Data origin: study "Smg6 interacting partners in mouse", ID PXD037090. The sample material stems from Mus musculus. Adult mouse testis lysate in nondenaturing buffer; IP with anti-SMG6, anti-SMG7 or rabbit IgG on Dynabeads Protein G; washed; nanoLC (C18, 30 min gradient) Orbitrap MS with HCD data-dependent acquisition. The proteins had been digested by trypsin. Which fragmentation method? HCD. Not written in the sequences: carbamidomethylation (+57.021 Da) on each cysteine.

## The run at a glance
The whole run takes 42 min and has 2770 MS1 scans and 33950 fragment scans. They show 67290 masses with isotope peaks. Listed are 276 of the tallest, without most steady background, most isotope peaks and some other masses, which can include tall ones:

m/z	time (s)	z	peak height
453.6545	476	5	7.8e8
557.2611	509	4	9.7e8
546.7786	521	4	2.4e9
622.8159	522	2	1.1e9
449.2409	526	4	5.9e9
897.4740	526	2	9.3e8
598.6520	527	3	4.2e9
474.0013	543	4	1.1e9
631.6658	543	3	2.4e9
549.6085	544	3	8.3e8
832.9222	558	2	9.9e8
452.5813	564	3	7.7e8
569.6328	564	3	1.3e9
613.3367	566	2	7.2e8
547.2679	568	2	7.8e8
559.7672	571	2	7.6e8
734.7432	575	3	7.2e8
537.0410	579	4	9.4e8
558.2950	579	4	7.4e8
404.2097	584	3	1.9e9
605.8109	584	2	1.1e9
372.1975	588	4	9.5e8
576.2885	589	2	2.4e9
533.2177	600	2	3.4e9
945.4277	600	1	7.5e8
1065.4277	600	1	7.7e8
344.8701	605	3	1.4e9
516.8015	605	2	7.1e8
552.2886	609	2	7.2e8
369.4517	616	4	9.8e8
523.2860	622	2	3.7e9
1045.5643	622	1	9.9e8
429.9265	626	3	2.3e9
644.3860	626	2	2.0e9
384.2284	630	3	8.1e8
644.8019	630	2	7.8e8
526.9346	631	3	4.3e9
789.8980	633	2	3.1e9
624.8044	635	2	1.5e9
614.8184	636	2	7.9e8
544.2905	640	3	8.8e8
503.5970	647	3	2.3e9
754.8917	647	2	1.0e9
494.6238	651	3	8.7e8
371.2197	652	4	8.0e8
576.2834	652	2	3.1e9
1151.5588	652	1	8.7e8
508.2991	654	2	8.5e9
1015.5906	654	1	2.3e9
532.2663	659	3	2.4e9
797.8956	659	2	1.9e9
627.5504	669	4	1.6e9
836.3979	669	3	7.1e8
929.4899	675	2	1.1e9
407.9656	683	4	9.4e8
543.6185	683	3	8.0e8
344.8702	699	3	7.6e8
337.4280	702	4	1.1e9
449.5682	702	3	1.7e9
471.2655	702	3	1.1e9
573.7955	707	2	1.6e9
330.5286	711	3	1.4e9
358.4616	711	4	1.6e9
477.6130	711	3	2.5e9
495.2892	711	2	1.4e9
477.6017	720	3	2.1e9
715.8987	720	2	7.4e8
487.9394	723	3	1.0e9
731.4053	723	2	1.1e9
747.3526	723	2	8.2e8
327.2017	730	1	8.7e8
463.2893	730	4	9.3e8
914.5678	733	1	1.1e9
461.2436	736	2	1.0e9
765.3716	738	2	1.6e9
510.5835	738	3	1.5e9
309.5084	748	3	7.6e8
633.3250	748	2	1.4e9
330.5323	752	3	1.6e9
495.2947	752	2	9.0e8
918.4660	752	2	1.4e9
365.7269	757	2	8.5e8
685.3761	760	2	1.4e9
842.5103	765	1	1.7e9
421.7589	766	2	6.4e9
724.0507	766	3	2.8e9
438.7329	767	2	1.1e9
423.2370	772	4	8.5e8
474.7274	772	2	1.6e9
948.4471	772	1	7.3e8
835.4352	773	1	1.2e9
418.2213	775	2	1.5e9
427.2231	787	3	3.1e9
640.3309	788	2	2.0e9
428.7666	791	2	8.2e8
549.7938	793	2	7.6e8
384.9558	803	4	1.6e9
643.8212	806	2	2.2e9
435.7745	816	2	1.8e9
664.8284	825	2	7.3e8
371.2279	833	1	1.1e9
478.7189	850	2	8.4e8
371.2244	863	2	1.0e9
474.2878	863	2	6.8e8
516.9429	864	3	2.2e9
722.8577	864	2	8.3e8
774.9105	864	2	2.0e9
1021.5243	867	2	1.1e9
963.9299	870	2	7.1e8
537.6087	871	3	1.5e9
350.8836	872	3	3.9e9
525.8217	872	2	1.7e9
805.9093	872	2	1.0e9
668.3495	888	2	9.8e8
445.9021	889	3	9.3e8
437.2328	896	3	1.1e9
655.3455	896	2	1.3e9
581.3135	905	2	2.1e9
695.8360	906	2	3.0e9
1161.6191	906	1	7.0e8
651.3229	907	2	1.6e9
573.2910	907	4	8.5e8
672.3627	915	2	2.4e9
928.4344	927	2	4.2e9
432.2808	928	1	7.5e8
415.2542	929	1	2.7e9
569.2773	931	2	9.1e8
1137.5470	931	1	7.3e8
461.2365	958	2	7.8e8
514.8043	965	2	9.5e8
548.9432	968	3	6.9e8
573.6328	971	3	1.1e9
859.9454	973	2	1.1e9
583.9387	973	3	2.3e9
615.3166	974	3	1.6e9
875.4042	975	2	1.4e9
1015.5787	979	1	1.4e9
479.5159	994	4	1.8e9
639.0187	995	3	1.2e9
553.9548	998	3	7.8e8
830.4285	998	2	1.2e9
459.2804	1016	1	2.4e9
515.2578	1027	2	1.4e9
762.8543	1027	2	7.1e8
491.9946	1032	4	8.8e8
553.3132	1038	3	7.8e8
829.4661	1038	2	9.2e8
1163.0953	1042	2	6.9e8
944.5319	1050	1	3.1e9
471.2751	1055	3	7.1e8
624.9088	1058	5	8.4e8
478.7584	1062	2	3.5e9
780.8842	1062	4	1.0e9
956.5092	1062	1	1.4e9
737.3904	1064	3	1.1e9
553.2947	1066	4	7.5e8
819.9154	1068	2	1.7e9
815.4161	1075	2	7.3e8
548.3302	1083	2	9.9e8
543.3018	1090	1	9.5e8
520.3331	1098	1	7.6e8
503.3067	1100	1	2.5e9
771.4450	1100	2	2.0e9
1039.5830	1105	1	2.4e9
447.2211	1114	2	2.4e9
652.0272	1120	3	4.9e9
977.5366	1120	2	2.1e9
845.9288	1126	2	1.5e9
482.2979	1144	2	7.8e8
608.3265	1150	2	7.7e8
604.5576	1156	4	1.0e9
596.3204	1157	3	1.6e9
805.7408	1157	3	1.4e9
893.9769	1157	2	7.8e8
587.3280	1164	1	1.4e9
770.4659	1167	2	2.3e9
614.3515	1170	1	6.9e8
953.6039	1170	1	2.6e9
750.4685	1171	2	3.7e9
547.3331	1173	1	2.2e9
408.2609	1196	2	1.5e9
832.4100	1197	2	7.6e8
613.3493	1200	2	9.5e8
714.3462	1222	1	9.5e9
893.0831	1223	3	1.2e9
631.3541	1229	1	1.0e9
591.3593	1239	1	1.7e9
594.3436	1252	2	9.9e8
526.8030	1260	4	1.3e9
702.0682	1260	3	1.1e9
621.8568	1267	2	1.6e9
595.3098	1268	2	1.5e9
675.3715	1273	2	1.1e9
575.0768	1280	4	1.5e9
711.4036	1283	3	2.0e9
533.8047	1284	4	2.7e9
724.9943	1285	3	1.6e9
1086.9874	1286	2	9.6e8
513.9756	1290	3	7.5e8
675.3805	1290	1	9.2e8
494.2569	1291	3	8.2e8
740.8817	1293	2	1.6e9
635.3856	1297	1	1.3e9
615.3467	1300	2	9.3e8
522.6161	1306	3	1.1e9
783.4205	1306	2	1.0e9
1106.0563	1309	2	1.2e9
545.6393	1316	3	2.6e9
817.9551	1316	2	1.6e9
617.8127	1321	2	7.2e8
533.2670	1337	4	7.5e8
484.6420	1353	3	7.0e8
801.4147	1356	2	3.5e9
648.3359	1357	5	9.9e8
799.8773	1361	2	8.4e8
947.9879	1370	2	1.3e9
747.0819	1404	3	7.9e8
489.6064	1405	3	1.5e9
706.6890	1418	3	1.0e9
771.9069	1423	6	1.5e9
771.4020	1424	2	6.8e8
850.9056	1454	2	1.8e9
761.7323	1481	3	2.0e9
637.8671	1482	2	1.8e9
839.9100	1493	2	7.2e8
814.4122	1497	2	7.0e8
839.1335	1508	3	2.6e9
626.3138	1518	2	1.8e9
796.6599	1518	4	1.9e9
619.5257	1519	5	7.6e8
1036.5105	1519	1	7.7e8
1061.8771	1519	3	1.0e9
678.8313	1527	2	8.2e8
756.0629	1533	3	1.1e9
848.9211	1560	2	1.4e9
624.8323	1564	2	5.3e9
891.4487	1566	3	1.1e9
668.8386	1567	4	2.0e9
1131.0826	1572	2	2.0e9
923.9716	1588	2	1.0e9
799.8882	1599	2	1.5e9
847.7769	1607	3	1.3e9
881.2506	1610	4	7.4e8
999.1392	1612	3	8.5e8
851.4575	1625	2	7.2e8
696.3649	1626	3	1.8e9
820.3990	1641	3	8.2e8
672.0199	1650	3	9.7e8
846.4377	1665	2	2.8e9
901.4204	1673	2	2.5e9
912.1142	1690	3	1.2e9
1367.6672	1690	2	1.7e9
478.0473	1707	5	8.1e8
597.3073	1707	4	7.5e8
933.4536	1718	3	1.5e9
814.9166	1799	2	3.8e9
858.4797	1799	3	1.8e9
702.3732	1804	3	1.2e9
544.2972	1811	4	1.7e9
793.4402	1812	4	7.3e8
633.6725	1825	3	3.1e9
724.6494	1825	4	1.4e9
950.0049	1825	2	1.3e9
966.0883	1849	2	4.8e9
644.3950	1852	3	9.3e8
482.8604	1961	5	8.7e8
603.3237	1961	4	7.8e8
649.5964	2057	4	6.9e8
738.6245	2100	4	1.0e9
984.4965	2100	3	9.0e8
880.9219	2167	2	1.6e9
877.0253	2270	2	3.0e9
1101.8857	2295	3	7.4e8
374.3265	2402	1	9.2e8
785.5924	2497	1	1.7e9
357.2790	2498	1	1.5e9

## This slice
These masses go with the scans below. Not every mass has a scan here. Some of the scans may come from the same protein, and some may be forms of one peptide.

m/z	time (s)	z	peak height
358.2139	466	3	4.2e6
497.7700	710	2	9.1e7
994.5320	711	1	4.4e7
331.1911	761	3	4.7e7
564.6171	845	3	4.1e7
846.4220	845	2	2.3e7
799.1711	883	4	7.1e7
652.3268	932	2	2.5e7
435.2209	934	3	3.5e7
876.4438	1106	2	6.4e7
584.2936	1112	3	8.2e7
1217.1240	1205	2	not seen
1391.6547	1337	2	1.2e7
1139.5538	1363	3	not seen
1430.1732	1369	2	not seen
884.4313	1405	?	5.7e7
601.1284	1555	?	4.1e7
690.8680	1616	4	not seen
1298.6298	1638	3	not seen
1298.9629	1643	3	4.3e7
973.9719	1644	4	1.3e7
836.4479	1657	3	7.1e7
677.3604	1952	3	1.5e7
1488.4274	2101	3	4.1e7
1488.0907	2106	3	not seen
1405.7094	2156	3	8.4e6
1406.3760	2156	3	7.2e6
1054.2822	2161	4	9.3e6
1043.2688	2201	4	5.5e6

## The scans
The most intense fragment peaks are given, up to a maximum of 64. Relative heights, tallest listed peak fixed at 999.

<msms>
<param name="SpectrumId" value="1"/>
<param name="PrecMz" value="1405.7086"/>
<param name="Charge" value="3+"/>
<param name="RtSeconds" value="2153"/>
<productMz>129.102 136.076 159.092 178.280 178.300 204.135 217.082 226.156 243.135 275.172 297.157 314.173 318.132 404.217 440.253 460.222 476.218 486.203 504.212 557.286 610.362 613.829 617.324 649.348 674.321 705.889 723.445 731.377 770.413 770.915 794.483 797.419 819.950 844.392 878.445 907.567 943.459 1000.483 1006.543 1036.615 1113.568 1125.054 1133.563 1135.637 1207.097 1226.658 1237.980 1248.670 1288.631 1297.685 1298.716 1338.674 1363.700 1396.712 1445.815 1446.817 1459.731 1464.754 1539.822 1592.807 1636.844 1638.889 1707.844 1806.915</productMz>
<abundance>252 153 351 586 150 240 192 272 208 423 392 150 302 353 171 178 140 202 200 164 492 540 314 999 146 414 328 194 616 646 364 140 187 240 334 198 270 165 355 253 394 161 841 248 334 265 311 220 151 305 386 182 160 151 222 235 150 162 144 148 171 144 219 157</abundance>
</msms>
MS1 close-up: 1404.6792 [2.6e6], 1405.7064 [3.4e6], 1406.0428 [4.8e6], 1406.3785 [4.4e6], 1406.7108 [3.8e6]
First choice: TDTWPKDVGILALEVYFPAQYVDQTDLEKFNNVEAGK via the M+1 peak
Assignment confidence: firm
Source protein: Hydroxymethylglutaryl-CoA synthase, mitochondrial (Hmgcs2, P54869)
Identified fragments: {"y1-H2O": 129.102, "imm. Y": 136.076, "imm. W": 159.092, "y2": 204.135, "b2": 217.082, "internal PK": 226.156, "internal LE": 243.135, "y3": 275.172, "internal PAQ": 297.157, "internal ALE": 314.173, "b3": 318.132, "y4": 404.217, "internal PKDV": 440.253, "internal PAQY": 460.222, "a4": 476.218, "b4-H2O": 486.203, "b4": 504.212, "b10^2": 557.286, "internal PKDVGI": 610.362, "b11^2": 613.829, "y6": 617.324, "b12^2": 649.348, "internal PAQYVD": 674.321, "b13^2": 705.889, "y7": 731.377, "b14^2": 770.413, "b14^2 M+1": 770.915, "b15^2": 819.950, "b7": 844.392, "y8": 878.445, "b8": 943.459, "b9": 1000.483, "y9": 1006.543, "b10": 1113.568, "y20-NH3^2": 1125.054, "y20^2": 1133.563, "y21^2": 1207.097, "b11": 1226.658, "y11": 1248.670, "y22^2": 1288.631, "b12": 1297.685, "y12": 1363.700, "y13": 1464.754, "b14": 1539.822, "y14": 1592.807, "b15": 1638.889, "y15": 1707.844, "y16": 1806.915}

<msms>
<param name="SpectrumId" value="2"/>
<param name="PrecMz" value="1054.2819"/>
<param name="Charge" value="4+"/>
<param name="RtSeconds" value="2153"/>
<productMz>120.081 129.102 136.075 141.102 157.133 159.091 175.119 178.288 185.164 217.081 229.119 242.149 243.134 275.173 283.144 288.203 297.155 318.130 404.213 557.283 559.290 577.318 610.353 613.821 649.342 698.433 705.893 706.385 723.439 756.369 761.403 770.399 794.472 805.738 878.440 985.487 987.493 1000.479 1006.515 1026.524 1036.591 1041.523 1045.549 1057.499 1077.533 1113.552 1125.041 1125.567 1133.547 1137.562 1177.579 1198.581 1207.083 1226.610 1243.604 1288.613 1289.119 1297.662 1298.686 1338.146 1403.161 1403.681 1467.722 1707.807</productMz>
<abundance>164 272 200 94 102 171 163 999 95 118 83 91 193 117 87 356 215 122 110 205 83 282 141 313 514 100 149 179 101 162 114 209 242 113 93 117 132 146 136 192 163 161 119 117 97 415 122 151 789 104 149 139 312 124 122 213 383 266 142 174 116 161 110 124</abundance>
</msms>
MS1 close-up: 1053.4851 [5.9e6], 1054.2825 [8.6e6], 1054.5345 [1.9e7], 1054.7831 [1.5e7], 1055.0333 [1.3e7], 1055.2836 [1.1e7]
First choice: TDTWPKDVGILALEVYFPAQYVDQTDLEKFNNVEAGK
Assignment confidence: good
Source protein: Hydroxymethylglutaryl-CoA synthase, mitochondrial (Hmgcs2, P54869)
Identified fragments: {"imm. F": 120.081, "y1-H2O": 129.102, "imm. Y": 136.075, "imm. W": 159.091, "b2": 217.081, "internal EV": 229.119, "internal LE": 243.134, "y3": 275.173, "internal PAQ": 297.155, "b3": 318.130, "y4": 404.213, "b10^2": 557.283, "y10-H2O^2": 559.290, "internal PKDVGI": 610.353, "b11^2": 613.821, "b12^2": 649.342, "b13^2": 705.893, "b14-H2O^2": 761.403, "b14^2": 770.399, "y8": 878.440, "y17^2": 985.487, "b9": 1000.479, "y9": 1006.515, "b10": 1113.552, "y20-NH3^2": 1125.041, "y20^2": 1133.547, "y21-NH3^2": 1198.581, "y21^2": 1207.083, "y22^2": 1288.613, "y22^2 M+1": 1289.119, "b12": 1297.662, "y23^2": 1338.146, "y15": 1707.807}

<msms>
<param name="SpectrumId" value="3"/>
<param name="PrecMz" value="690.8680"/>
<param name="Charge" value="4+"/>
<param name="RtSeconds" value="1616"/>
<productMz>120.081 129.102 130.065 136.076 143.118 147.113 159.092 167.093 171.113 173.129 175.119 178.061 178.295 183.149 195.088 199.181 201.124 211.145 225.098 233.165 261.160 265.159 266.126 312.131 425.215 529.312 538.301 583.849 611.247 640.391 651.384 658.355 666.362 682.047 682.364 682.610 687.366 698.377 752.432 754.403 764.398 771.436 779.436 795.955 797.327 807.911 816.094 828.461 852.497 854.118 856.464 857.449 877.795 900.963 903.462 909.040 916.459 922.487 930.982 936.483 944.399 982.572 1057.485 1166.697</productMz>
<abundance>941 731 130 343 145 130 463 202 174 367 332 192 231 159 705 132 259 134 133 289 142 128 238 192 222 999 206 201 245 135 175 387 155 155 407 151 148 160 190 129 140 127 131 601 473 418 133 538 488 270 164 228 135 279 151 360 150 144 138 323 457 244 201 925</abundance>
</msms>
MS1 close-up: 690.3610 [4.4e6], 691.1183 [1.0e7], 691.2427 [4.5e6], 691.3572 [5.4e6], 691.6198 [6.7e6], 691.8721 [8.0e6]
First choice: GHATDEWFLLSSHIPLKGIEPGSLR
Assignment confidence: firm
Source protein: Ras GTPase-activating protein 1 (Rasa1, E9PYG6)
Identified fragments: {"imm. F": 120.081, "internal GI-CO": 143.118, "imm. W": 159.092, "a2": 167.093, "internal GI": 171.113, "internal LS-CO": 173.129, "y1": 175.119, "internal IP-CO": 183.149, "b2": 195.088, "internal LS": 201.124, "internal IP": 211.145, "internal SH": 225.098, "internal FL-CO": 233.165, "internal FL": 261.160, "y5^2": 265.159, "b3": 266.126, "internal SSH": 312.131, "internal LSSH": 425.215, "y5": 529.312, "y11^2": 583.849, "b6": 611.247, "y12^2": 640.391, "y6": 658.355, "y14^2": 752.432, "y7-NH3": 754.403, "y7": 771.436, "y15^2": 795.955, "b7": 797.327, "y8": 828.461, "y16^2": 852.497, "y17^2": 909.040, "b8": 944.399, "y18^2": 982.572, "b9": 1057.485, "y11": 1166.697}

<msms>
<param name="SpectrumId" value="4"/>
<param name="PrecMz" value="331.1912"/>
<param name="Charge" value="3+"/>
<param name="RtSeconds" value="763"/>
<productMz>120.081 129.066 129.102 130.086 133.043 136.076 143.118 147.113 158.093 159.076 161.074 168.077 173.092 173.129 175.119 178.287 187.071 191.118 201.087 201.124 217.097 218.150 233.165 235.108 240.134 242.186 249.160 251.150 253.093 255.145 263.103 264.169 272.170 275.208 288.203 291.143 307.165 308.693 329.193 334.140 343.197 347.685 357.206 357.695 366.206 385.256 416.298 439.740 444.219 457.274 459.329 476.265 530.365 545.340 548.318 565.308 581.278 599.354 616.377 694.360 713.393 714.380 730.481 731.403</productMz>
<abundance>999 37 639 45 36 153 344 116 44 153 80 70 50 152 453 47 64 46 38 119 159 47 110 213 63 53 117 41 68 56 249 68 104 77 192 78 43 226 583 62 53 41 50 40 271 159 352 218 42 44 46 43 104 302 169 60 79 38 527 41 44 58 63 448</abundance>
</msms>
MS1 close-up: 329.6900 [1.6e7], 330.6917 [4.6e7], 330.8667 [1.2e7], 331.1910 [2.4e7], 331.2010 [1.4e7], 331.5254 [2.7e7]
First choice: LFDAEKIR
Assignment confidence: firm
Source protein: Transcription elongation factor SPT5 (Supt5h, O55201)
Identified fragments: {"imm. F": 120.081, "y1-NH3": 158.093, "internal DA-CO": 159.076, "internal AE-CO": 173.092, "y1": 175.119, "internal DA": 187.071, "internal AE": 201.087, "a2": 233.165, "internal FD-CO": 235.108, "internal KI": 242.186, "internal FD": 263.103, "y4-H2O^2": 264.169, "y2": 288.203, "y5^2": 308.693, "internal FDA": 334.140, "y6-NH3^2": 357.695, "y6^2": 366.206, "y3": 416.298, "y7^2": 439.740, "y4": 545.340, "y5-NH3": 599.354, "y5": 616.377, "y6-H2O": 713.393, "y6-NH3": 714.380, "y6": 731.403}
Further peaks fit a co-eluting peptide: GIVKDIIHDPGR, charge 4, m/z 330.69; its peaks: y3 329.193, y4 444.219, y5 581.278, y6 694.360

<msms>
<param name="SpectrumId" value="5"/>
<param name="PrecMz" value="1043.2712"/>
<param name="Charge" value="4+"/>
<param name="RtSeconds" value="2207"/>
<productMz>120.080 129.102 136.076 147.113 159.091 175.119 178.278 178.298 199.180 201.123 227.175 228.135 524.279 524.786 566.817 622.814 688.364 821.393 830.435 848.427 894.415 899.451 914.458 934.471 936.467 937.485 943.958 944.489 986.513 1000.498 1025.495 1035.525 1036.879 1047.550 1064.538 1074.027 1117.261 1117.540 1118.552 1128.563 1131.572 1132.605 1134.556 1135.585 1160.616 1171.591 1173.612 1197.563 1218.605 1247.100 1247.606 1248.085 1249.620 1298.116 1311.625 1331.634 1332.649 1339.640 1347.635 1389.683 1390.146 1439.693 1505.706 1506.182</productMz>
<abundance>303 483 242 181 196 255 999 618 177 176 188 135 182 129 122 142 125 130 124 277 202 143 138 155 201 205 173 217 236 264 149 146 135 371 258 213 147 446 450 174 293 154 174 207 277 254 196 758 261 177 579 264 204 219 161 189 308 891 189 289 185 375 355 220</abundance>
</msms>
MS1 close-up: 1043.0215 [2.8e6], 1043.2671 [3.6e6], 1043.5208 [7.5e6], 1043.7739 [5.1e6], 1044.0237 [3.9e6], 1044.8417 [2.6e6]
First choice: ISKQEAYNLLMTVGQVCSFLVRPSDNTPGDYSLYFR via the M+1 peak
Assignment confidence: good
Source protein: Ras GTPase-activating protein 1 (Rasa1, E9PYG6)
Identified fragments: {"imm. F": 120.080, "imm. Y": 136.076, "y1": 175.119, "b2": 201.123, "b9^2": 524.279, "y6": 848.427, "y15^2": 894.415, "b8": 934.471, "y16^2": 943.958, "y17^2": 1000.498, "b9": 1047.550, "y18^2": 1074.027, "y9": 1117.540, "y9 M+1": 1118.552, "b10": 1160.616, "y20^2": 1197.563, "y21^2": 1247.100, "y21^2 M+1": 1247.606, "y23^2": 1339.640, "y25^2": 1439.693}

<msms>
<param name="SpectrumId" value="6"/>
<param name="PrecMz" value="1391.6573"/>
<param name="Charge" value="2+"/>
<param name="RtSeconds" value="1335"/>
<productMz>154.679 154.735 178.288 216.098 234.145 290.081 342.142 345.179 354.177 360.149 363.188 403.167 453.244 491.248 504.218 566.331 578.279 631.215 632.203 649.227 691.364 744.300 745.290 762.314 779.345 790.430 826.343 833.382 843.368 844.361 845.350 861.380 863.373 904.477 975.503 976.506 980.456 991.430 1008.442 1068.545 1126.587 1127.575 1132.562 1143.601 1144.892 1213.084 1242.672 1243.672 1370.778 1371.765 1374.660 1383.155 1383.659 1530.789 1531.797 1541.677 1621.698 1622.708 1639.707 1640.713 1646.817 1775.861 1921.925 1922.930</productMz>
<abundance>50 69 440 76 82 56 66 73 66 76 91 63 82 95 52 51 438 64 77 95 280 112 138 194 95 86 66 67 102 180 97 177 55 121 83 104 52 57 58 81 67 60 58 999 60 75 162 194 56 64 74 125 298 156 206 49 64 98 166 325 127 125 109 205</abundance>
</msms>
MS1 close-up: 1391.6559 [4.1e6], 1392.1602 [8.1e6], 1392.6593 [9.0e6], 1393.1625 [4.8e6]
First choice: GSNTCELVFEDCKVPAANVLSQESK
Assignment confidence: firm
Source protein: Isovaleryl-CoA dehydrogenase, mitochondrial (Ivd, Q9JHI5)
Identified fragments: {"internal NT": 216.098, "y2": 234.145, "internal CE": 290.081, "b4-H2O": 342.142, "y3-H2O": 345.179, "internal PAAN": 354.177, "b4": 360.149, "y3": 363.188, "internal CEL": 403.167, "internal PAANV": 453.244, "y4": 491.248, "internal PAANVL": 566.331, "y5": 578.279, "b6-H2O": 631.215, "b6-NH3": 632.203, "b6": 649.227, "y6": 691.364, "b7-H2O": 744.300, "b7-NH3": 745.290, "b7": 762.314, "y7": 790.430, "a8": 833.382, "b8-H2O": 843.368, "b8-NH3": 844.361, "b8": 861.380, "y8": 904.477, "y9": 975.503, "a9": 980.456, "b9-NH3": 991.430, "b9": 1008.442, "y11-NH3": 1126.587, "y11": 1143.601, "y12": 1242.672, "y12 M+1": 1243.672, "y13": 1370.778, "p-NH3^2": 1383.155, "p-NH3^2 M+1": 1383.659, "y14": 1530.789, "y14 M+1": 1531.797, "b14-H2O": 1621.698, "b14-NH3": 1622.708, "b14": 1639.707, "b14 M+1": 1640.713, "y17": 1921.925, "y17 M+1": 1922.930}

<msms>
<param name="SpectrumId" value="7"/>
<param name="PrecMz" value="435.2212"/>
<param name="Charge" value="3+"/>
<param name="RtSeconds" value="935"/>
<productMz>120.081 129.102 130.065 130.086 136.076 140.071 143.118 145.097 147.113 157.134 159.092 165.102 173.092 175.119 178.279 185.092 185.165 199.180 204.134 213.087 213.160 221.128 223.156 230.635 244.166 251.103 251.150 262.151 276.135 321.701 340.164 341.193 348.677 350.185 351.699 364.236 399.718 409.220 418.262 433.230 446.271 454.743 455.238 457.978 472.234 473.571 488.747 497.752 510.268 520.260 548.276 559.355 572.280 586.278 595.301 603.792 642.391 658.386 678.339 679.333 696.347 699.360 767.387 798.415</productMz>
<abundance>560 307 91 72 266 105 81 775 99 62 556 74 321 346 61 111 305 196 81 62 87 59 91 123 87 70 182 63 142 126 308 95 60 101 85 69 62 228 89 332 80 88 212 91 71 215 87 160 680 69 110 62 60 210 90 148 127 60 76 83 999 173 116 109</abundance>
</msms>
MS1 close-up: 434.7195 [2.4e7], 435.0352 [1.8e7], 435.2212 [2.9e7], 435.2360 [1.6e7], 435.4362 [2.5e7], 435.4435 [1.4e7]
First choice: ETFQVLNMHGK
Assignment confidence: firm
Source protein: Transcription elongation factor SPT5 (Supt5h, O55201)
Identified fragments: {"imm. F": 120.081, "y1-H2O": 129.102, "y1-NH3": 130.086, "y1": 147.113, "y2": 204.134, "b2-H2O": 213.087, "y3": 341.193, "y6^2": 350.185, "y7^2": 399.718, "y8-NH3^2": 455.238, "y4": 472.234, "y5": 586.278, "y6": 699.360}

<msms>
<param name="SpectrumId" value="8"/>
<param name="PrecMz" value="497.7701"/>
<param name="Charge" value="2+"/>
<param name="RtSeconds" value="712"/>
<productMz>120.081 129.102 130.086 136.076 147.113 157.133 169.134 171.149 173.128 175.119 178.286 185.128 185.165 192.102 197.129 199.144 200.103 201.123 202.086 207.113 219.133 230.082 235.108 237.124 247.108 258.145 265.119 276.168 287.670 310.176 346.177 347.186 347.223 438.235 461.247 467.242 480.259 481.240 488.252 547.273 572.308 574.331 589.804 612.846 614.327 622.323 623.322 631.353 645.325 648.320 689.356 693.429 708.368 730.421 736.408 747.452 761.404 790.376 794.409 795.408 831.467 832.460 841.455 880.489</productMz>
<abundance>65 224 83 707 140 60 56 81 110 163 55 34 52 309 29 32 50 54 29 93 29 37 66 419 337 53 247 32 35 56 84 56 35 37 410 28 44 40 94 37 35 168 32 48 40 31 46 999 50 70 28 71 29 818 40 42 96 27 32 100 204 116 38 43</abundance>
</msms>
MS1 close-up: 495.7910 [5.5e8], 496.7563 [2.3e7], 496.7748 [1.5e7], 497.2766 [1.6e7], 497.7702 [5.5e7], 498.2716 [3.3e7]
First choice: YTVGLGQTR
Assignment confidence: firm
Source protein: Hydroxymethylglutaryl-CoA synthase, mitochondrial (Hmgcs2, P54869)
Identified fragments: {"imm. Y": 136.076, "internal TV-CO": 173.128, "y1": 175.119, "internal TV": 201.123, "a2": 237.124, "b2-H2O": 247.108, "internal TVG": 258.145, "b2": 265.119, "y2": 276.168, "y5^2": 287.670, "b3-H2O": 346.177, "y4": 461.247, "y5": 574.331, "y6-NH3": 614.327, "y6": 631.353, "y7": 730.421, "y8": 831.467}

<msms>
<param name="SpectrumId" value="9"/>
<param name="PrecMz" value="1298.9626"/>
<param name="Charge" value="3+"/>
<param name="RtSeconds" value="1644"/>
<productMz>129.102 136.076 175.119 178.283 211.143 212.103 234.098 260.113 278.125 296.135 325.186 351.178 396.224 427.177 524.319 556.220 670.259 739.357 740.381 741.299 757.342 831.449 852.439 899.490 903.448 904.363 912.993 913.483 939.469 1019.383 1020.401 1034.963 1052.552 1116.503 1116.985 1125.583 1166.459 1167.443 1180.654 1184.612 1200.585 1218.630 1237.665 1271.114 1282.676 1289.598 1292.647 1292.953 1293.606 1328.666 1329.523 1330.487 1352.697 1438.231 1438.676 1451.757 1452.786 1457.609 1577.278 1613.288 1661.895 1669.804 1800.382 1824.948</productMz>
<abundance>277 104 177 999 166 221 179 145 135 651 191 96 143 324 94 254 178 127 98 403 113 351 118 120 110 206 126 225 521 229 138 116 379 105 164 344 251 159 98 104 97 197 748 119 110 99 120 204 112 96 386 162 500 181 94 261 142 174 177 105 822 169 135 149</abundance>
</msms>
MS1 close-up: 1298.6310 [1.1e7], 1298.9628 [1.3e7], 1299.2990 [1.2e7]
First choice: GTHMENAYDFYKPNLASEYPLVDGKLSIQCYLR via the M+2 peak
Assignment confidence: good
Source protein: Hydroxymethylglutaryl-CoA synthase, mitochondrial (Hmgcs2, P54869)
Identified fragments: {"imm. Y": 136.076, "y1": 175.119, "internal PL": 211.143, "internal PN": 212.103, "b3-H2O": 278.125, "b3": 296.135, "internal PNL": 325.186, "internal PNLA": 396.224, "b4": 427.177, "b5": 556.220, "b6": 670.259, "y5": 739.357, "b7": 741.299, "y14^2": 831.449, "y6": 852.439, "b8": 904.363, "y15^2": 912.993, "y7": 939.469, "b9": 1019.383, "b18^2": 1034.963, "y8": 1052.552, "b19^2": 1116.503, "b10": 1166.459, "y9": 1180.654, "y21^2": 1218.630, "y10": 1237.665, "b22^2": 1271.114, "y22^2": 1282.676, "b11": 1329.523, "y11": 1352.697, "y12": 1451.757, "b12": 1457.609, "y14": 1661.895, "y15": 1824.948}

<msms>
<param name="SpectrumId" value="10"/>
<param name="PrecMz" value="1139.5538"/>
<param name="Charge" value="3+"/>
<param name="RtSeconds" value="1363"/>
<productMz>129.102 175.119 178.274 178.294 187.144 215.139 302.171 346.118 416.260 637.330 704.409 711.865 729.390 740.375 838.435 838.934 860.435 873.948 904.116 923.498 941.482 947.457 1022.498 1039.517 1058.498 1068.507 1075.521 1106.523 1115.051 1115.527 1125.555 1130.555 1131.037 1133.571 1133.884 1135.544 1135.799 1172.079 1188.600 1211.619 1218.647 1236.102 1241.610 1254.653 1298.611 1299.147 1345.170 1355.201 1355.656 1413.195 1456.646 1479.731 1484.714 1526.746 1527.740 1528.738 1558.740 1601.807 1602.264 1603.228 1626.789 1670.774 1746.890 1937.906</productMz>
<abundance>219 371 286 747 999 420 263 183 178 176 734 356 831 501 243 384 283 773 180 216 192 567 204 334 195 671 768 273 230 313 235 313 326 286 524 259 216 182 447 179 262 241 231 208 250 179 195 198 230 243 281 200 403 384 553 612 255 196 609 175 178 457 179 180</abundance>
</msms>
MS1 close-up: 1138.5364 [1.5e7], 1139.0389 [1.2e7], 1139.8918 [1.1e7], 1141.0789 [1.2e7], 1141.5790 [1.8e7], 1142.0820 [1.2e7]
First choice: TLSFGSDLNYATREDAPVGPHLQSMPSEQIR
Assignment confidence: firm
Source protein: Eukaryotic translation initiation factor 3 subunit A (Eif3a, P23116)
Identified fragments: {"y1": 175.119, "a2": 187.144, "b2": 215.139, "b3": 302.171, "y3": 416.260, "y12^2": 711.865, "y6": 729.390, "y13^2": 740.375, "y15^2": 838.435, "y15^2 M+1": 838.934, "y7": 860.435, "y16^2": 873.948, "y8": 947.457, "y9-NH3": 1058.498, "y9": 1075.521, "b21-NH3^2": 1106.523, "b21^2": 1115.051, "p-H2O^3": 1133.571, "p-NH3^3": 1133.884, "y10": 1188.600, "y22^2": 1241.610, "y23^2": 1298.611, "y24^2": 1355.201, "y13": 1479.731, "y27^2": 1484.714, "b15": 1670.774, "y16": 1746.890, "b18": 1937.906}

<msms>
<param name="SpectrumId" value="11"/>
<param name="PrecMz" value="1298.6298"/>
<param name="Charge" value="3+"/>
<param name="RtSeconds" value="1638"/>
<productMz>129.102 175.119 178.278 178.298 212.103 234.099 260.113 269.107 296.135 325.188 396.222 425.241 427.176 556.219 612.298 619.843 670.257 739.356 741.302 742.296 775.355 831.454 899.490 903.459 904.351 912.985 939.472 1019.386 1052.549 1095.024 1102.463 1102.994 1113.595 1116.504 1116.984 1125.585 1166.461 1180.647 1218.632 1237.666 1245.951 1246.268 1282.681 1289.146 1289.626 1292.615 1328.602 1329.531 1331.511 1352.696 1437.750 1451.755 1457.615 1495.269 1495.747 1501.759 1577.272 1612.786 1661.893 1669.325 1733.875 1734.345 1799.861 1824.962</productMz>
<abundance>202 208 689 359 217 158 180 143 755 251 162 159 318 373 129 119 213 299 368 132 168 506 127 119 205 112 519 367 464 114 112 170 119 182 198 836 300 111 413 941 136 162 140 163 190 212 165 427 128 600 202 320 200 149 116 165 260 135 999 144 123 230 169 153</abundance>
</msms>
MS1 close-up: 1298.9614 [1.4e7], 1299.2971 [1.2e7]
First choice: GTHMENAYDFYKPNLASEYPLVDGKLSIQCYLR via the M+1 peak
Assignment confidence: firm
Source protein: Hydroxymethylglutaryl-CoA synthase, mitochondrial (Hmgcs2, P54869)
Identified fragments: {"y1": 175.119, "internal PN": 212.103, "internal HM": 269.107, "b3": 296.135, "internal PNL": 325.188, "internal PNLA": 396.222, "internal PLVD": 425.241, "b4": 427.176, "b5": 556.219, "internal PNLASE": 612.298, "b6": 670.257, "y5": 739.356, "b7": 741.302, "y14^2": 831.454, "b8": 904.351, "y15^2": 912.985, "y7": 939.472, "b9": 1019.386, "y8": 1052.549, "b19^2": 1116.504, "b10": 1166.461, "y9": 1180.647, "y21^2": 1218.632, "y10": 1237.666, "y22^2": 1282.681, "p-NH3^3": 1292.615, "b23^2": 1328.602, "b11": 1329.531, "y11": 1352.696, "y24^2": 1437.750, "y12": 1451.755, "b12": 1457.615, "y25^2": 1495.269, "y14": 1661.893, "y28^2": 1669.325, "y29^2": 1733.875, "y15": 1824.962}

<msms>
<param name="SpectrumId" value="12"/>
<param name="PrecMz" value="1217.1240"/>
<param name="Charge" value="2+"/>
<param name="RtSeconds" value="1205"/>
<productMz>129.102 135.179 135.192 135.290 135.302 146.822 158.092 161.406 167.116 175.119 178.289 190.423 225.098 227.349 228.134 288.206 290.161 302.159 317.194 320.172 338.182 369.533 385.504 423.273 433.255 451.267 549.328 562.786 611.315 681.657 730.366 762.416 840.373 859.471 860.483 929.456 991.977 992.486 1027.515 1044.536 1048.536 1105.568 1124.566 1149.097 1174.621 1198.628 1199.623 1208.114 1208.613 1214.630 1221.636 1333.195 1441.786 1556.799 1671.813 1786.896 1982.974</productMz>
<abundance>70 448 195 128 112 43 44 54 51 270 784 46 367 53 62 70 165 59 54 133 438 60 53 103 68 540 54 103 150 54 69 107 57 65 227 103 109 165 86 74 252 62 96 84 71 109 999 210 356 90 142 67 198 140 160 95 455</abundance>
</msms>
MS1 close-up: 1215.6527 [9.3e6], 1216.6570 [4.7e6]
First choice: HSILPVDDDINGLNEEQKQLR
Assignment confidence: firm
Source protein: Isovaleryl-CoA dehydrogenase, mitochondrial (Ivd, Q9JHI5)
Identified fragments: {"y1-NH3": 158.092, "y1": 175.119, "b2": 225.098, "internal IN": 228.134, "y2": 288.206, "b3-H2O": 320.172, "b3": 338.182, "a4": 423.273, "b4-H2O": 433.255, "b4": 451.267, "b7": 762.416, "y17^2": 991.977, "b9": 992.486, "y8-NH3": 1027.515, "y8": 1044.536, "y18^2": 1048.536, "b10": 1105.568, "p-H2O^2": 1208.114, "p-NH3^2": 1208.613, "y10": 1214.630, "y12": 1441.786, "y13": 1556.799, "y14": 1671.813, "y17": 1982.974}

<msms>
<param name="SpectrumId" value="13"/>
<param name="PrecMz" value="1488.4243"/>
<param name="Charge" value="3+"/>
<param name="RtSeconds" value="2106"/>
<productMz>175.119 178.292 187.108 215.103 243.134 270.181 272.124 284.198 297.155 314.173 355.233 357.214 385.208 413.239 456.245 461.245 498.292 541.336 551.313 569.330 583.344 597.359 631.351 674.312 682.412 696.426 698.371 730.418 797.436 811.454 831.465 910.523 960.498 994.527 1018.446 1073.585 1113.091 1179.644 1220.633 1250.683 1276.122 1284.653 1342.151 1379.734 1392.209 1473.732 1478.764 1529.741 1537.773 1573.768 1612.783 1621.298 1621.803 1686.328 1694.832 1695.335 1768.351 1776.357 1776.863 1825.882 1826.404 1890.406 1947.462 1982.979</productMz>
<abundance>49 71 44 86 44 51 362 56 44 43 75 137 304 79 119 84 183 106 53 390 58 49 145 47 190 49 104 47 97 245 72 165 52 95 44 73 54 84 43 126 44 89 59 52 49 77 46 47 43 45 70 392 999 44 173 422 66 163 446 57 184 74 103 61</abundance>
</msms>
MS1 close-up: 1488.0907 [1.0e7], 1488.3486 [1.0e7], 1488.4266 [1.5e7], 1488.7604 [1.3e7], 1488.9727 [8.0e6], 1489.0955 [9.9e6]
First choice: DVGILALEVYFPAQYVDQTDLEKFN(deam)NVEAGKYTVGLGQTR via the M+1 peak
Assignment confidence: tentative
Lower-ranked matches: DVGILALEVYFPAQYVDQTDLEKFNN(deam)VEAGKYTVGLGQTR via the M+1 peak (speculative); DVGILALEVYFPAQ(deam)YVDQTDLEKFNNVEAGKYTVGLGQTR via the M+1 peak (speculative)
Source protein: Hydroxymethylglutaryl-CoA synthase, mitochondrial (Hmgcs2, P54869)
Identified fragments (top candidate): {"y1": 175.119, "a2": 187.108, "b2": 215.103, "internal LE": 243.134, "internal VGI": 270.181, "b3": 272.124, "internal GIL": 284.198, "internal PAQ": 297.155, "internal ALE": 314.173, "internal GILA": 355.233, "a4": 357.214, "b4": 385.208, "internal ALEV": 413.239, "y4": 461.245, "b5": 498.292, "a6": 541.336, "b6-H2O": 551.313, "b6": 569.330, "y6": 631.351, "internal PAQYVD": 674.312, "b7": 682.412, "y7": 730.418, "b8": 811.454, "y8": 831.465, "b9": 910.523, "y9": 994.527, "b10": 1073.585, "y20^2": 1113.091, "y11": 1179.644, "y12": 1250.683, "y13": 1379.734, "y26^2": 1473.732, "y29-H2O^2": 1612.783, "y29^2": 1621.803, "y30-H2O^2": 1686.328, "y30^2": 1695.335, "y31-NH3^2": 1768.351, "y31^2": 1776.863, "y32^2": 1826.404, "y34^2": 1947.462, "y35^2": 1982.979}

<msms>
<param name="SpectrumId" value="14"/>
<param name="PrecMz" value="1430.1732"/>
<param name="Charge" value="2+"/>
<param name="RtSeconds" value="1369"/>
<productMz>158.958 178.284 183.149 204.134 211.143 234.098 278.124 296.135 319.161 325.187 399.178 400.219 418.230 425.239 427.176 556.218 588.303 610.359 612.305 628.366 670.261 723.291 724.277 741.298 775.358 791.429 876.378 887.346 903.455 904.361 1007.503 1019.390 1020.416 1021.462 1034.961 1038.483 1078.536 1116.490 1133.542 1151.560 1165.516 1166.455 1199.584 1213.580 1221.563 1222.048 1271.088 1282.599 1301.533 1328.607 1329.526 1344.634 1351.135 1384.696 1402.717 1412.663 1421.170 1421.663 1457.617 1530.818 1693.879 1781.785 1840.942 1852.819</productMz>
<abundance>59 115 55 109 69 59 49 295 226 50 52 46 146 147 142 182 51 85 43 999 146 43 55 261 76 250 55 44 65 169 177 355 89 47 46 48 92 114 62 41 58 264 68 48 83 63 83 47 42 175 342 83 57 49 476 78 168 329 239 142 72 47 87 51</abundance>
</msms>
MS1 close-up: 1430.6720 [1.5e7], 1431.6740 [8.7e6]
First choice: GTHMENAYDFYKPNLASEYPLVDGK
Assignment confidence: firm
Source protein: Hydroxymethylglutaryl-CoA synthase, mitochondrial (Hmgcs2, P54869)
Identified fragments: {"internal PL-CO": 183.149, "y2": 204.134, "internal PL": 211.143, "b3-H2O": 278.124, "b3": 296.135, "y3": 319.161, "internal PNL": 325.187, "a4": 399.178, "y4-H2O": 400.219, "y4": 418.230, "internal PLVD": 425.239, "b4": 427.176, "b5": 556.218, "y6-H2O": 610.359, "y6": 628.366, "b6": 670.261, "b7-H2O": 723.291, "b7-NH3": 724.277, "b7": 741.298, "y7": 791.429, "y8-NH3": 903.455, "b8": 904.361, "y9": 1007.503, "b9": 1019.390, "b18^2": 1034.961, "y10": 1078.536, "b19^2": 1116.490, "b10": 1166.455, "b21^2": 1221.563, "b22^2": 1271.088, "y22^2": 1282.599, "a11": 1301.533, "b23^2": 1328.607, "b11": 1329.526, "y23^2": 1351.135, "y13-H2O": 1384.696, "y13": 1402.717, "p-H2O^2": 1421.170, "p-NH3^2": 1421.663, "b12": 1457.617, "y14": 1530.818, "y15": 1693.879, "b15": 1781.785, "y16": 1840.942, "b16": 1852.819}

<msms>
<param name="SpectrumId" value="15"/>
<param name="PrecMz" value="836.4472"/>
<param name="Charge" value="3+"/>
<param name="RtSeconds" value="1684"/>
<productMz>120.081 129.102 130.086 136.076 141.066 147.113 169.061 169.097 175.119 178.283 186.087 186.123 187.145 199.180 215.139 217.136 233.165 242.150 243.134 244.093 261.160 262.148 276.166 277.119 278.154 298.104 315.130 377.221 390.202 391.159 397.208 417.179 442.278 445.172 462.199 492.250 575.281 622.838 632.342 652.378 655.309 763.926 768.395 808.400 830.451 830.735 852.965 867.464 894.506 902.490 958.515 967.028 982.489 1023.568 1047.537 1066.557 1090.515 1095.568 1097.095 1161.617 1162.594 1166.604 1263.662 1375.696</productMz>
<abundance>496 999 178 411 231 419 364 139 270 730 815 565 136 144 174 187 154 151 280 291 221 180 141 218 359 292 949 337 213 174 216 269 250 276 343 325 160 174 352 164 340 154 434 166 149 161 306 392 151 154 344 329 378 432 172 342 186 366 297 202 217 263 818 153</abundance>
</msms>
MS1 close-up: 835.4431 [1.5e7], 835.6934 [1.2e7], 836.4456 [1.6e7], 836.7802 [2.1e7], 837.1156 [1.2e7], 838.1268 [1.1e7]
First choice: ANEFLEVGKKQPALDVLYDVMK
Assignment confidence: firm
Source protein: Eukaryotic translation initiation factor 3 subunit A (Eif3a, P23116)
Identified fragments: {"imm. F": 120.081, "y1-H2O": 129.102, "y1-NH3": 130.086, "imm. Y": 136.076, "y1": 147.113, "b2-NH3": 169.061, "internal PA": 169.097, "b2": 186.087, "internal GK": 186.123, "internal LE-CO": 215.139, "internal FL-CO": 233.165, "internal LE": 243.134, "internal NE": 244.093, "internal FL": 261.160, "internal EF": 277.119, "y2": 278.154, "b3-NH3": 298.104, "b3": 315.130, "y3": 377.221, "internal EFL": 390.202, "internal NEF": 391.159, "internal PALD": 397.208, "internal GKKQ": 442.278, "b4-NH3": 445.172, "b4": 462.199, "y4": 492.250, "b5": 575.281, "b11^2": 622.838, "y11^2": 632.342, "y5": 655.309, "y6": 768.395, "p-H2O^3": 830.451, "y15^2": 852.965, "y7": 867.464, "y16^2": 902.490, "y17-NH3^2": 958.515, "y17^2": 967.028, "y8": 982.489, "y18^2": 1023.568, "y9": 1095.568, "y19^2": 1097.095, "y20^2": 1161.617, "y10": 1166.604, "y11": 1263.662}

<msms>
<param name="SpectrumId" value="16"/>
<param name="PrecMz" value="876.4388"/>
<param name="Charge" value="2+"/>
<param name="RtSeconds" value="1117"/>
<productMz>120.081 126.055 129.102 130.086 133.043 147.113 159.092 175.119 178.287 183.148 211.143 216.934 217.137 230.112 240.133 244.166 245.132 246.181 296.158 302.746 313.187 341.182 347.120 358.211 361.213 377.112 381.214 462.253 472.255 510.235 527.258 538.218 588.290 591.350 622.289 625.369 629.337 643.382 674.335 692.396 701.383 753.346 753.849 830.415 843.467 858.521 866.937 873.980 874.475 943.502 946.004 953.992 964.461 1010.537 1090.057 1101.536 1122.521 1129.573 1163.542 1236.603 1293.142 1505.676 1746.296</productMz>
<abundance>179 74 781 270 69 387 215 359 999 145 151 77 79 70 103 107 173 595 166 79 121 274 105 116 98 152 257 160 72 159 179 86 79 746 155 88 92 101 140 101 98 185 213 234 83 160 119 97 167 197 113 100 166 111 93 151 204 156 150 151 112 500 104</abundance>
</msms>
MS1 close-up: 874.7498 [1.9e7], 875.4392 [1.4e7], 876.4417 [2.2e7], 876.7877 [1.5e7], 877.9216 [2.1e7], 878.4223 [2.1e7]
First choice: GMKDRLELWCTDVK via the M+1 peak
Assignment confidence: firm
Source protein: 26S proteasome non-ATPase regulatory subunit 13 (Psmd13, Q9WVJ2)
Identified fragments: {"y1-H2O": 129.102, "y1-NH3": 130.086, "imm. C(cam)": 133.043, "y1": 147.113, "imm. W": 159.092, "y2": 246.181, "y3": 361.213, "internal CTD": 377.112, "y4": 462.253, "b8^2": 472.255, "b5": 588.290, "y5": 622.289, "b6": 701.383, "b12^2": 753.346, "b12^2 M+1": 753.849, "b7": 830.415, "p-H2O^2": 866.937, "b8": 943.502, "b9": 1129.573, "b12": 1505.676}

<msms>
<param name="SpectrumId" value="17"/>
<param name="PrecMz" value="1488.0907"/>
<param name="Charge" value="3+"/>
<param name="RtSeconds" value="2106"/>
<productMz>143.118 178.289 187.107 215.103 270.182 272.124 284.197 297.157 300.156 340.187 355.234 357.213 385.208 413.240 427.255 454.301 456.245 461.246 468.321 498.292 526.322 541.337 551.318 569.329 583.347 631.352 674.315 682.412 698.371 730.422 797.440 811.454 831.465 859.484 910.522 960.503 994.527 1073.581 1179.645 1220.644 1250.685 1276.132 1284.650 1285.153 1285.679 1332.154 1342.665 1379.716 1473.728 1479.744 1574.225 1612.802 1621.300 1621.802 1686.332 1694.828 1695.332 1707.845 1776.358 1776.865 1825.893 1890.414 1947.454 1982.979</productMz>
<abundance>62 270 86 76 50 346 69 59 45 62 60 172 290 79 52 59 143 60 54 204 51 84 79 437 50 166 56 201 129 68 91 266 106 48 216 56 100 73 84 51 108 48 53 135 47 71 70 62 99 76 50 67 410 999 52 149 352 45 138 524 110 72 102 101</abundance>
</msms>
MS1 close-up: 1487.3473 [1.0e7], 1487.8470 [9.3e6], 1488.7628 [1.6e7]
First choice: DVGILALEVYFPAQYVDQTDLEKFN(deam)NVEAGKYTVGLGQTR
Assignment confidence: tentative
Lower-ranked matches: DVGILALEVYFPAQYVDQTDLEKFNN(deam)VEAGKYTVGLGQTR (speculative)
Source protein: Hydroxymethylglutaryl-CoA synthase, mitochondrial (Hmgcs2, P54869)
Identified fragments (top candidate): {"a2": 187.107, "b2": 215.103, "internal VGI": 270.182, "b3": 272.124, "internal GIL": 284.197, "internal PAQ": 297.157, "internal VEA": 300.156, "internal GILA": 355.234, "a4": 357.213, "b4": 385.208, "internal ALEV": 413.240, "internal LALE": 427.255, "y4": 461.246, "b5": 498.292, "a6": 541.337, "b6-H2O": 551.318, "b6": 569.329, "y6": 631.352, "internal PAQYVD": 674.315, "b7": 682.412, "y7": 730.422, "b8": 811.454, "y8": 831.465, "b9": 910.522, "y9": 994.527, "b10": 1073.581, "y11": 1179.645, "b11": 1220.644, "y12": 1250.685, "y23-H2O^2": 1276.132, "y23^2": 1285.153, "y24^2": 1342.665, "y13": 1379.716, "y26^2": 1473.728, "y29-H2O^2": 1612.802, "y29^2": 1621.802, "y30-H2O^2": 1686.332, "y30^2": 1695.332, "y16": 1707.845, "y31^2": 1776.865, "y34^2": 1947.454, "y35^2": 1982.979}

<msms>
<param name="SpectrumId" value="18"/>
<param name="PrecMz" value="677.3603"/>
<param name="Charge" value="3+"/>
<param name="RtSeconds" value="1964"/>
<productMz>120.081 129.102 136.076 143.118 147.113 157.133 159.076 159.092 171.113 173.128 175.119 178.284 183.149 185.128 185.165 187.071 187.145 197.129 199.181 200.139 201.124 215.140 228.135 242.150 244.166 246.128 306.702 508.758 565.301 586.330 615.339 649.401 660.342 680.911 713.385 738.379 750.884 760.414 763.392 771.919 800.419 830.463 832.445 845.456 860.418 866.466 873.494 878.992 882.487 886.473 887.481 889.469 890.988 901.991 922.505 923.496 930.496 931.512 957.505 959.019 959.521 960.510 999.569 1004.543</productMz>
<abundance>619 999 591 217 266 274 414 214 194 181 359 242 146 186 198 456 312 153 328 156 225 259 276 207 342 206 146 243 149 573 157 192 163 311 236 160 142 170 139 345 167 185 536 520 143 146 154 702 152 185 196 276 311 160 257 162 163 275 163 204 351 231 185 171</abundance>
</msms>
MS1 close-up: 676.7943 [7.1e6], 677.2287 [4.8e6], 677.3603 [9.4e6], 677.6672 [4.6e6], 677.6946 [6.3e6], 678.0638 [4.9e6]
First choice: DASPGSTLEKLVSSVSDLPK
Assignment confidence: good
Source protein: a variant or close relative of Hydroxymethylglutaryl-CoA synthase, mitochondrial (Hmgcs2, P54869)
Identified fragments: {"y1-H2O": 129.102, "y1": 147.113, "a2": 159.076, "b2": 187.071, "y2": 244.166, "y17^3": 586.330, "y18^3": 615.339, "y16^2": 830.463, "y8": 832.445, "y17^2": 878.992, "y18^2": 922.505, "y9": 931.512}

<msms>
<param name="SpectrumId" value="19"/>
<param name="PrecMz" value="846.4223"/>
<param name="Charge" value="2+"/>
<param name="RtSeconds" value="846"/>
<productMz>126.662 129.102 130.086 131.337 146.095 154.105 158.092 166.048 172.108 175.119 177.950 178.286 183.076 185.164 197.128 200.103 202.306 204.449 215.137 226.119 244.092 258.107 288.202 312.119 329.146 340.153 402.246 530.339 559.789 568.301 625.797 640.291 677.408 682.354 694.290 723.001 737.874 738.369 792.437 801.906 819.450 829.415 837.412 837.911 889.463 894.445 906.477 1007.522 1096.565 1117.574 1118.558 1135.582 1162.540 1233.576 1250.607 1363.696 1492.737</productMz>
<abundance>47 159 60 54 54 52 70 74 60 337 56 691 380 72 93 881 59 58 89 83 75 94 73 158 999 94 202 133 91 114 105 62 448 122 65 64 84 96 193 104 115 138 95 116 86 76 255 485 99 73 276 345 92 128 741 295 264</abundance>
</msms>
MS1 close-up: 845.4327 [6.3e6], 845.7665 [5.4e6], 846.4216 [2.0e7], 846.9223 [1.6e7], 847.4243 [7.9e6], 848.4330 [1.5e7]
First choice: AQEIDQTNDFKNLR
Assignment confidence: firm
Source protein: Isovaleryl-CoA dehydrogenase, mitochondrial (Ivd, Q9JHI5)
Identified fragments: {"y1-NH3": 158.092, "a2": 172.108, "y1": 175.119, "b2-NH3": 183.076, "b2": 200.103, "internal DQ": 244.092, "internal QE": 258.107, "y2": 288.202, "b3-NH3": 312.119, "b3": 329.146, "y3": 402.246, "y4": 530.339, "y9^2": 568.301, "y5": 677.408, "y11^2": 682.354, "y12-H2O^2": 737.874, "y12-H2O^2 M+1": 738.369, "y6": 792.437, "p-H2O^2": 837.412, "p-NH3^2": 837.911, "y7": 906.477, "y8": 1007.522, "y9-H2O": 1117.574, "y9-NH3": 1118.558, "y9": 1135.582, "y10-NH3": 1233.576, "y10": 1250.607, "y11": 1363.696, "y12": 1492.737}

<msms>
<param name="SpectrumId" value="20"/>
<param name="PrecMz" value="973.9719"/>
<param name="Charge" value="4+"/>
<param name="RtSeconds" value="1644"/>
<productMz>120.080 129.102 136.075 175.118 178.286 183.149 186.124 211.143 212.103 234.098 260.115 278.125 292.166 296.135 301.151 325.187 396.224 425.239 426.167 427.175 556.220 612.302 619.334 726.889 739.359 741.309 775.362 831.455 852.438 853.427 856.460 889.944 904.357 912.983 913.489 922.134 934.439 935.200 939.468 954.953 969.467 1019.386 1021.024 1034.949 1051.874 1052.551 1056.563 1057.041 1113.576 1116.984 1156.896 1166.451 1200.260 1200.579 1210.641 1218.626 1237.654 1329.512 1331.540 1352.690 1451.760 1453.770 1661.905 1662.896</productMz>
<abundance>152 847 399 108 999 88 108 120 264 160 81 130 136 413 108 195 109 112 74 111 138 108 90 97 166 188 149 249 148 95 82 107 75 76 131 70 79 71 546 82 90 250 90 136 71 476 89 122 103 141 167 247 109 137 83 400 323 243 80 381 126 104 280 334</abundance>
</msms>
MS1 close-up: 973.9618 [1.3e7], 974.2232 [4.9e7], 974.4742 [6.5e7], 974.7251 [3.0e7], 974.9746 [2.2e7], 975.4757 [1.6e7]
Against scan 14, this peptide measures about 1033.53 Da heavier. Recurring here: that scan's b4, b5, b7, b8, b9, b10, b11 and b18^2. Shifted by that mass: scan 14's y2 to 1237.654 (y10 here), y3 to 1352.690 (y11 here), y4 to 1451.760 (y12 here), y6 to 1661.905 (y14 here).
First choice: GTHMENAYDFYKPNLASEYPLVDGKLSIQCYLR
Assignment confidence: firm
Source protein: Hydroxymethylglutaryl-CoA synthase, mitochondrial (Hmgcs2, P54869)
Identified fragments: {"imm. F": 120.080, "imm. Y": 136.075, "y1": 175.118, "internal PL-CO": 183.149, "internal GK": 186.124, "internal PL": 211.143, "internal PN": 212.103, "b3-H2O": 278.125, "internal YK": 292.166, "b3": 296.135, "internal DGK": 301.151, "internal PNL": 325.187, "internal PNLA": 396.224, "internal PLVD": 425.239, "internal YDF": 426.167, "b4": 427.175, "b5": 556.220, "y10^2": 619.334, "y5": 739.359, "b7": 741.309, "y14^2": 831.455, "y6": 852.438, "b8": 904.357, "y15^2": 912.983, "y15^2 M+1": 913.489, "y7": 939.468, "p-H2O^4": 969.467, "b9": 1019.386, "y17^2": 1021.024, "b18^2": 1034.949, "y8": 1052.551, "b10": 1166.451, "y21^2": 1218.626, "y10": 1237.654, "b11": 1329.512, "y11": 1352.690, "y12": 1451.760, "y14": 1661.905, "y14 M+1": 1662.896}

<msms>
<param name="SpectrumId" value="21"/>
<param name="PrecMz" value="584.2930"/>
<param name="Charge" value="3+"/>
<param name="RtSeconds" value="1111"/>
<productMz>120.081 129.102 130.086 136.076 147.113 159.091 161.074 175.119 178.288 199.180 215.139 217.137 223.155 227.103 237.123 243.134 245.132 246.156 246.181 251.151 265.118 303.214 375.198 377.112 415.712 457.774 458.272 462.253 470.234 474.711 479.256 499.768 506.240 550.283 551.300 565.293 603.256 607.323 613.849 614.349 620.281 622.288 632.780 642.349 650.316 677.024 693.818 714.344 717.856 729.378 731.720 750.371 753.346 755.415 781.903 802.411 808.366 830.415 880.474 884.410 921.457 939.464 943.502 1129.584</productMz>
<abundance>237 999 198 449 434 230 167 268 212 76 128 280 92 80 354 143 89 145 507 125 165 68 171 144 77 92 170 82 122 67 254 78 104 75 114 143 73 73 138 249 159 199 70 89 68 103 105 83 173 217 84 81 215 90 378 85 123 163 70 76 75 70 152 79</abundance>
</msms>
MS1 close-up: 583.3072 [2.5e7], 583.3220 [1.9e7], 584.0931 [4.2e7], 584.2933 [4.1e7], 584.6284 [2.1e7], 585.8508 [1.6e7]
First choice: GMKDRLELWCTDVK
Assignment confidence: firm
Source protein: 26S proteasome non-ATPase regulatory subunit 13 (Psmd13, Q9WVJ2)
Identified fragments: {"y1-H2O": 129.102, "y1-NH3": 130.086, "y1": 147.113, "imm. W": 159.091, "a2": 161.074, "y2": 246.181, "internal CTD": 377.112, "b7^2": 415.712, "y4": 462.253, "b9^2": 565.293, "y5": 622.288, "y11^2": 717.856, "b12^2": 753.346, "y12^2": 781.903, "y6": 808.366, "b7": 830.415, "y7": 921.457, "b8": 943.502, "b9": 1129.584}

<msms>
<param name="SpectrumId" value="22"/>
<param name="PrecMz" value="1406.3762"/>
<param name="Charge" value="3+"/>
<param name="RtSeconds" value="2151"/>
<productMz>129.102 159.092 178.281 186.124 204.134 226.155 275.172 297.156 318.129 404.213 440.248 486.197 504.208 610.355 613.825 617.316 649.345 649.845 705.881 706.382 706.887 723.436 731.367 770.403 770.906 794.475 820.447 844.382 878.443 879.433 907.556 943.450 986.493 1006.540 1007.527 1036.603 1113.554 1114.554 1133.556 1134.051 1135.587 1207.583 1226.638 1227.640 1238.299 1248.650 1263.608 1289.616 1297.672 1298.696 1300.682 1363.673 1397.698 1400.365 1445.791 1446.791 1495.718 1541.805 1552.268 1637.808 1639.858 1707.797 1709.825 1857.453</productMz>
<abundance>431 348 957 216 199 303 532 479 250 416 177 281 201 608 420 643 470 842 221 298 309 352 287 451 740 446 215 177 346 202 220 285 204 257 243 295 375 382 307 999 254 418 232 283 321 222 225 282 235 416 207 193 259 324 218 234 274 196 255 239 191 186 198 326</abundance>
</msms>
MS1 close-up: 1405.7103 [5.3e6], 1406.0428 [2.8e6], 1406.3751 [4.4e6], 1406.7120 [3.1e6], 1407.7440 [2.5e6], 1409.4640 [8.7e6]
First choice: TDTWPKDVGILALEVYFPAQYVDQTDLEKFNNVEAGK via the M+3 peak
Assignment confidence: firm
Source protein: Hydroxymethylglutaryl-CoA synthase, mitochondrial (Hmgcs2, P54869)
Identified fragments: {"y1-H2O": 129.102, "imm. W": 159.092, "y2-H2O": 186.124, "y2": 204.134, "y3": 275.172, "internal PAQ": 297.156, "b3": 318.129, "y4": 404.213, "internal PKDV": 440.248, "b4-H2O": 486.197, "b4": 504.208, "internal PKDVGI": 610.355, "b11^2": 613.825, "y6": 617.316, "b12^2": 649.345, "b12^2 M+1": 649.845, "b13^2": 705.881, "b13^2 M+1": 706.382, "b13^2 M+2": 706.887, "y7": 731.367, "b14^2": 770.403, "b14^2 M+1": 770.906, "b7": 844.382, "y8": 878.443, "b8": 943.450, "y9": 1006.540, "b10": 1113.554, "b20-NH3^2": 1114.554, "y20^2": 1133.556, "y20^2 M+1": 1134.051, "y10": 1135.587, "b11": 1226.638, "b11 M+1": 1227.640, "y11": 1248.650, "b12": 1297.672, "y12": 1363.673, "y15": 1707.797}

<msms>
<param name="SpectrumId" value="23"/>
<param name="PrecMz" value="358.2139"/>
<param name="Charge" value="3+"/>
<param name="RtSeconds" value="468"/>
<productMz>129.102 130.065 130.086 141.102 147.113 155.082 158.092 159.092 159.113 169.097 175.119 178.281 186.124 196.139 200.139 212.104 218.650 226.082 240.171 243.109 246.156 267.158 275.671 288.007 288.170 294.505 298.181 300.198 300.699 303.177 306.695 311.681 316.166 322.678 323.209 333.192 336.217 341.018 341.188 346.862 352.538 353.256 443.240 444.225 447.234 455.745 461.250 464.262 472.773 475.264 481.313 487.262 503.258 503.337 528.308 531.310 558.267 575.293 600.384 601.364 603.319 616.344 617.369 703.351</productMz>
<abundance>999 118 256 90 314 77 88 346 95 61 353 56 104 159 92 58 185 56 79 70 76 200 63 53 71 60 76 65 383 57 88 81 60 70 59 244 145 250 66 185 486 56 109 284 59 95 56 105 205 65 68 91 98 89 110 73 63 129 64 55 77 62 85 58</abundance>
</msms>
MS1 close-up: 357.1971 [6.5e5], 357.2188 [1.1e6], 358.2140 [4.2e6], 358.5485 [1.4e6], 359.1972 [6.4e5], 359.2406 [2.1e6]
First choice: KKIQNQWK
Assignment confidence: firm
Source protein: Hydroxymethylglutaryl-CoA synthase, mitochondrial (Hmgcs2, P54869)
Identified fragments: {"b2^2": 129.102, "y1-NH3": 130.086, "y1": 147.113, "imm. W": 159.092, "b2-NH3": 240.171, "internal QN": 243.109, "b5-NH3^2": 298.181, "b5^2": 306.695, "y2-NH3": 316.166, "y2": 333.192, "p-NH3^3": 352.538, "b3-NH3": 353.256, "y3-H2O": 443.240, "y3-NH3": 444.225, "y3": 461.250, "y7^2": 472.773, "b4-NH3": 481.313, "y4-NH3": 558.267, "y4": 575.293, "y5": 703.351}

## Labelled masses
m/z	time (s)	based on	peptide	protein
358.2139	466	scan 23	KKIQNQWK	Hmgcs2
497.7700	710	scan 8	YTVGLGQTR	Hmgcs2
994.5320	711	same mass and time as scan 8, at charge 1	YTVGLGQTR	Hmgcs2
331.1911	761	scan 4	LFDAEKIR	Supt5h
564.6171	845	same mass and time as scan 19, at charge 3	AQEIDQTNDFKNLR	Ivd
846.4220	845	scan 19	AQEIDQTNDFKNLR	Ivd
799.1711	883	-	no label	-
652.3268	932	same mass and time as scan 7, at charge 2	ETFQVLNMHGK	Supt5h
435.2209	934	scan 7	ETFQVLNMHGK	Supt5h
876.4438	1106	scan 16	GMKDRLELWCTDVK via the M+1 peak	Psmd13
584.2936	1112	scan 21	GMKDRLELWCTDVK	Psmd13
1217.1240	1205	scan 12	HSILPVDDDINGLNEEQKQLR	Ivd
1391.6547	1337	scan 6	GSNTCELVFEDCKVPAANVLSQESK	Ivd
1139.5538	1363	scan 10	TLSFGSDLNYATREDAPVGPHLQSMPSEQIR	Eif3a
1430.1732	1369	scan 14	GTHMENAYDFYKPNLASEYPLVDGK	Hmgcs2
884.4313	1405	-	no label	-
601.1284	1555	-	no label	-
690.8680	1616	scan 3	GHATDEWFLLSSHIPLKGIEPGSLR	Rasa1
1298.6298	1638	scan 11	GTHMENAYDFYKPNLASEYPLVDGKLSIQCYLR via the M+1 peak	Hmgcs2
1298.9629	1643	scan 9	GTHMENAYDFYKPNLASEYPLVDGKLSIQCYLR via the M+2 peak	Hmgcs2
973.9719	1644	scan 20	GTHMENAYDFYKPNLASEYPLVDGKLSIQCYLR	Hmgcs2
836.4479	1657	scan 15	ANEFLEVGKKQPALDVLYDVMK	Eif3a
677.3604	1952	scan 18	DASPGSTLEKLVSSVSDLPK	a variant or close relative of Hmgcs2
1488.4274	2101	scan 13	DVGILALEVYFPAQYVDQTDLEKFN(deam)NVEAGKYTVGLGQTR via the M+1 peak (uncertain)	Hmgcs2
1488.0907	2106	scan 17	DVGILALEVYFPAQYVDQTDLEKFN(deam)NVEAGKYTVGLGQTR (uncertain)	Hmgcs2
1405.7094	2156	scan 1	TDTWPKDVGILALEVYFPAQYVDQTDLEKFNNVEAGK via the M+1 peak	Hmgcs2
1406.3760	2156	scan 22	TDTWPKDVGILALEVYFPAQYVDQTDLEKFNNVEAGK via the M+3 peak	Hmgcs2
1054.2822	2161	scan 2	TDTWPKDVGILALEVYFPAQYVDQTDLEKFNNVEAGK	Hmgcs2
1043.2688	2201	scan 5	ISKQEAYNLLMTVGQVCSFLVRPSDNTPGDYSLYFR via the M+1 peak	Rasa1

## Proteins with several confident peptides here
- Scans 1, 2, 8, 9, 11, 13, 14, 17, 18, 20, 22 and 23: 7 peptides of Hydroxymethylglutaryl-CoA synthase, mitochondrial (Hmgcs2, P54869) or of its close relatives.
- Scans 3 and 5: 2 peptides of Ras GTPase-activating protein 1 (Rasa1, E9PYG6). These scans cover residues 347-382 and 674-698 of its 1038 residues.
- Scans 4 and 7: 2 peptides of Transcription elongation factor SPT5 (Supt5h, O55201). These scans cover residues 337-344 and 554-564 of its 1082 residues.
- Scans 6, 12 and 19: 3 peptides of Isovaleryl-CoA dehydrogenase, mitochondrial (Ivd, Q9JHI5). These scans cover residues 31-51, 66-79 and 248-272 of its 424 residues.
- Scans 10 and 15: 2 peptides of Eukaryotic translation initiation factor 3 subunit A (Eif3a, P23116). These scans cover residues 15-36 and 490-520 of its 1344 residues.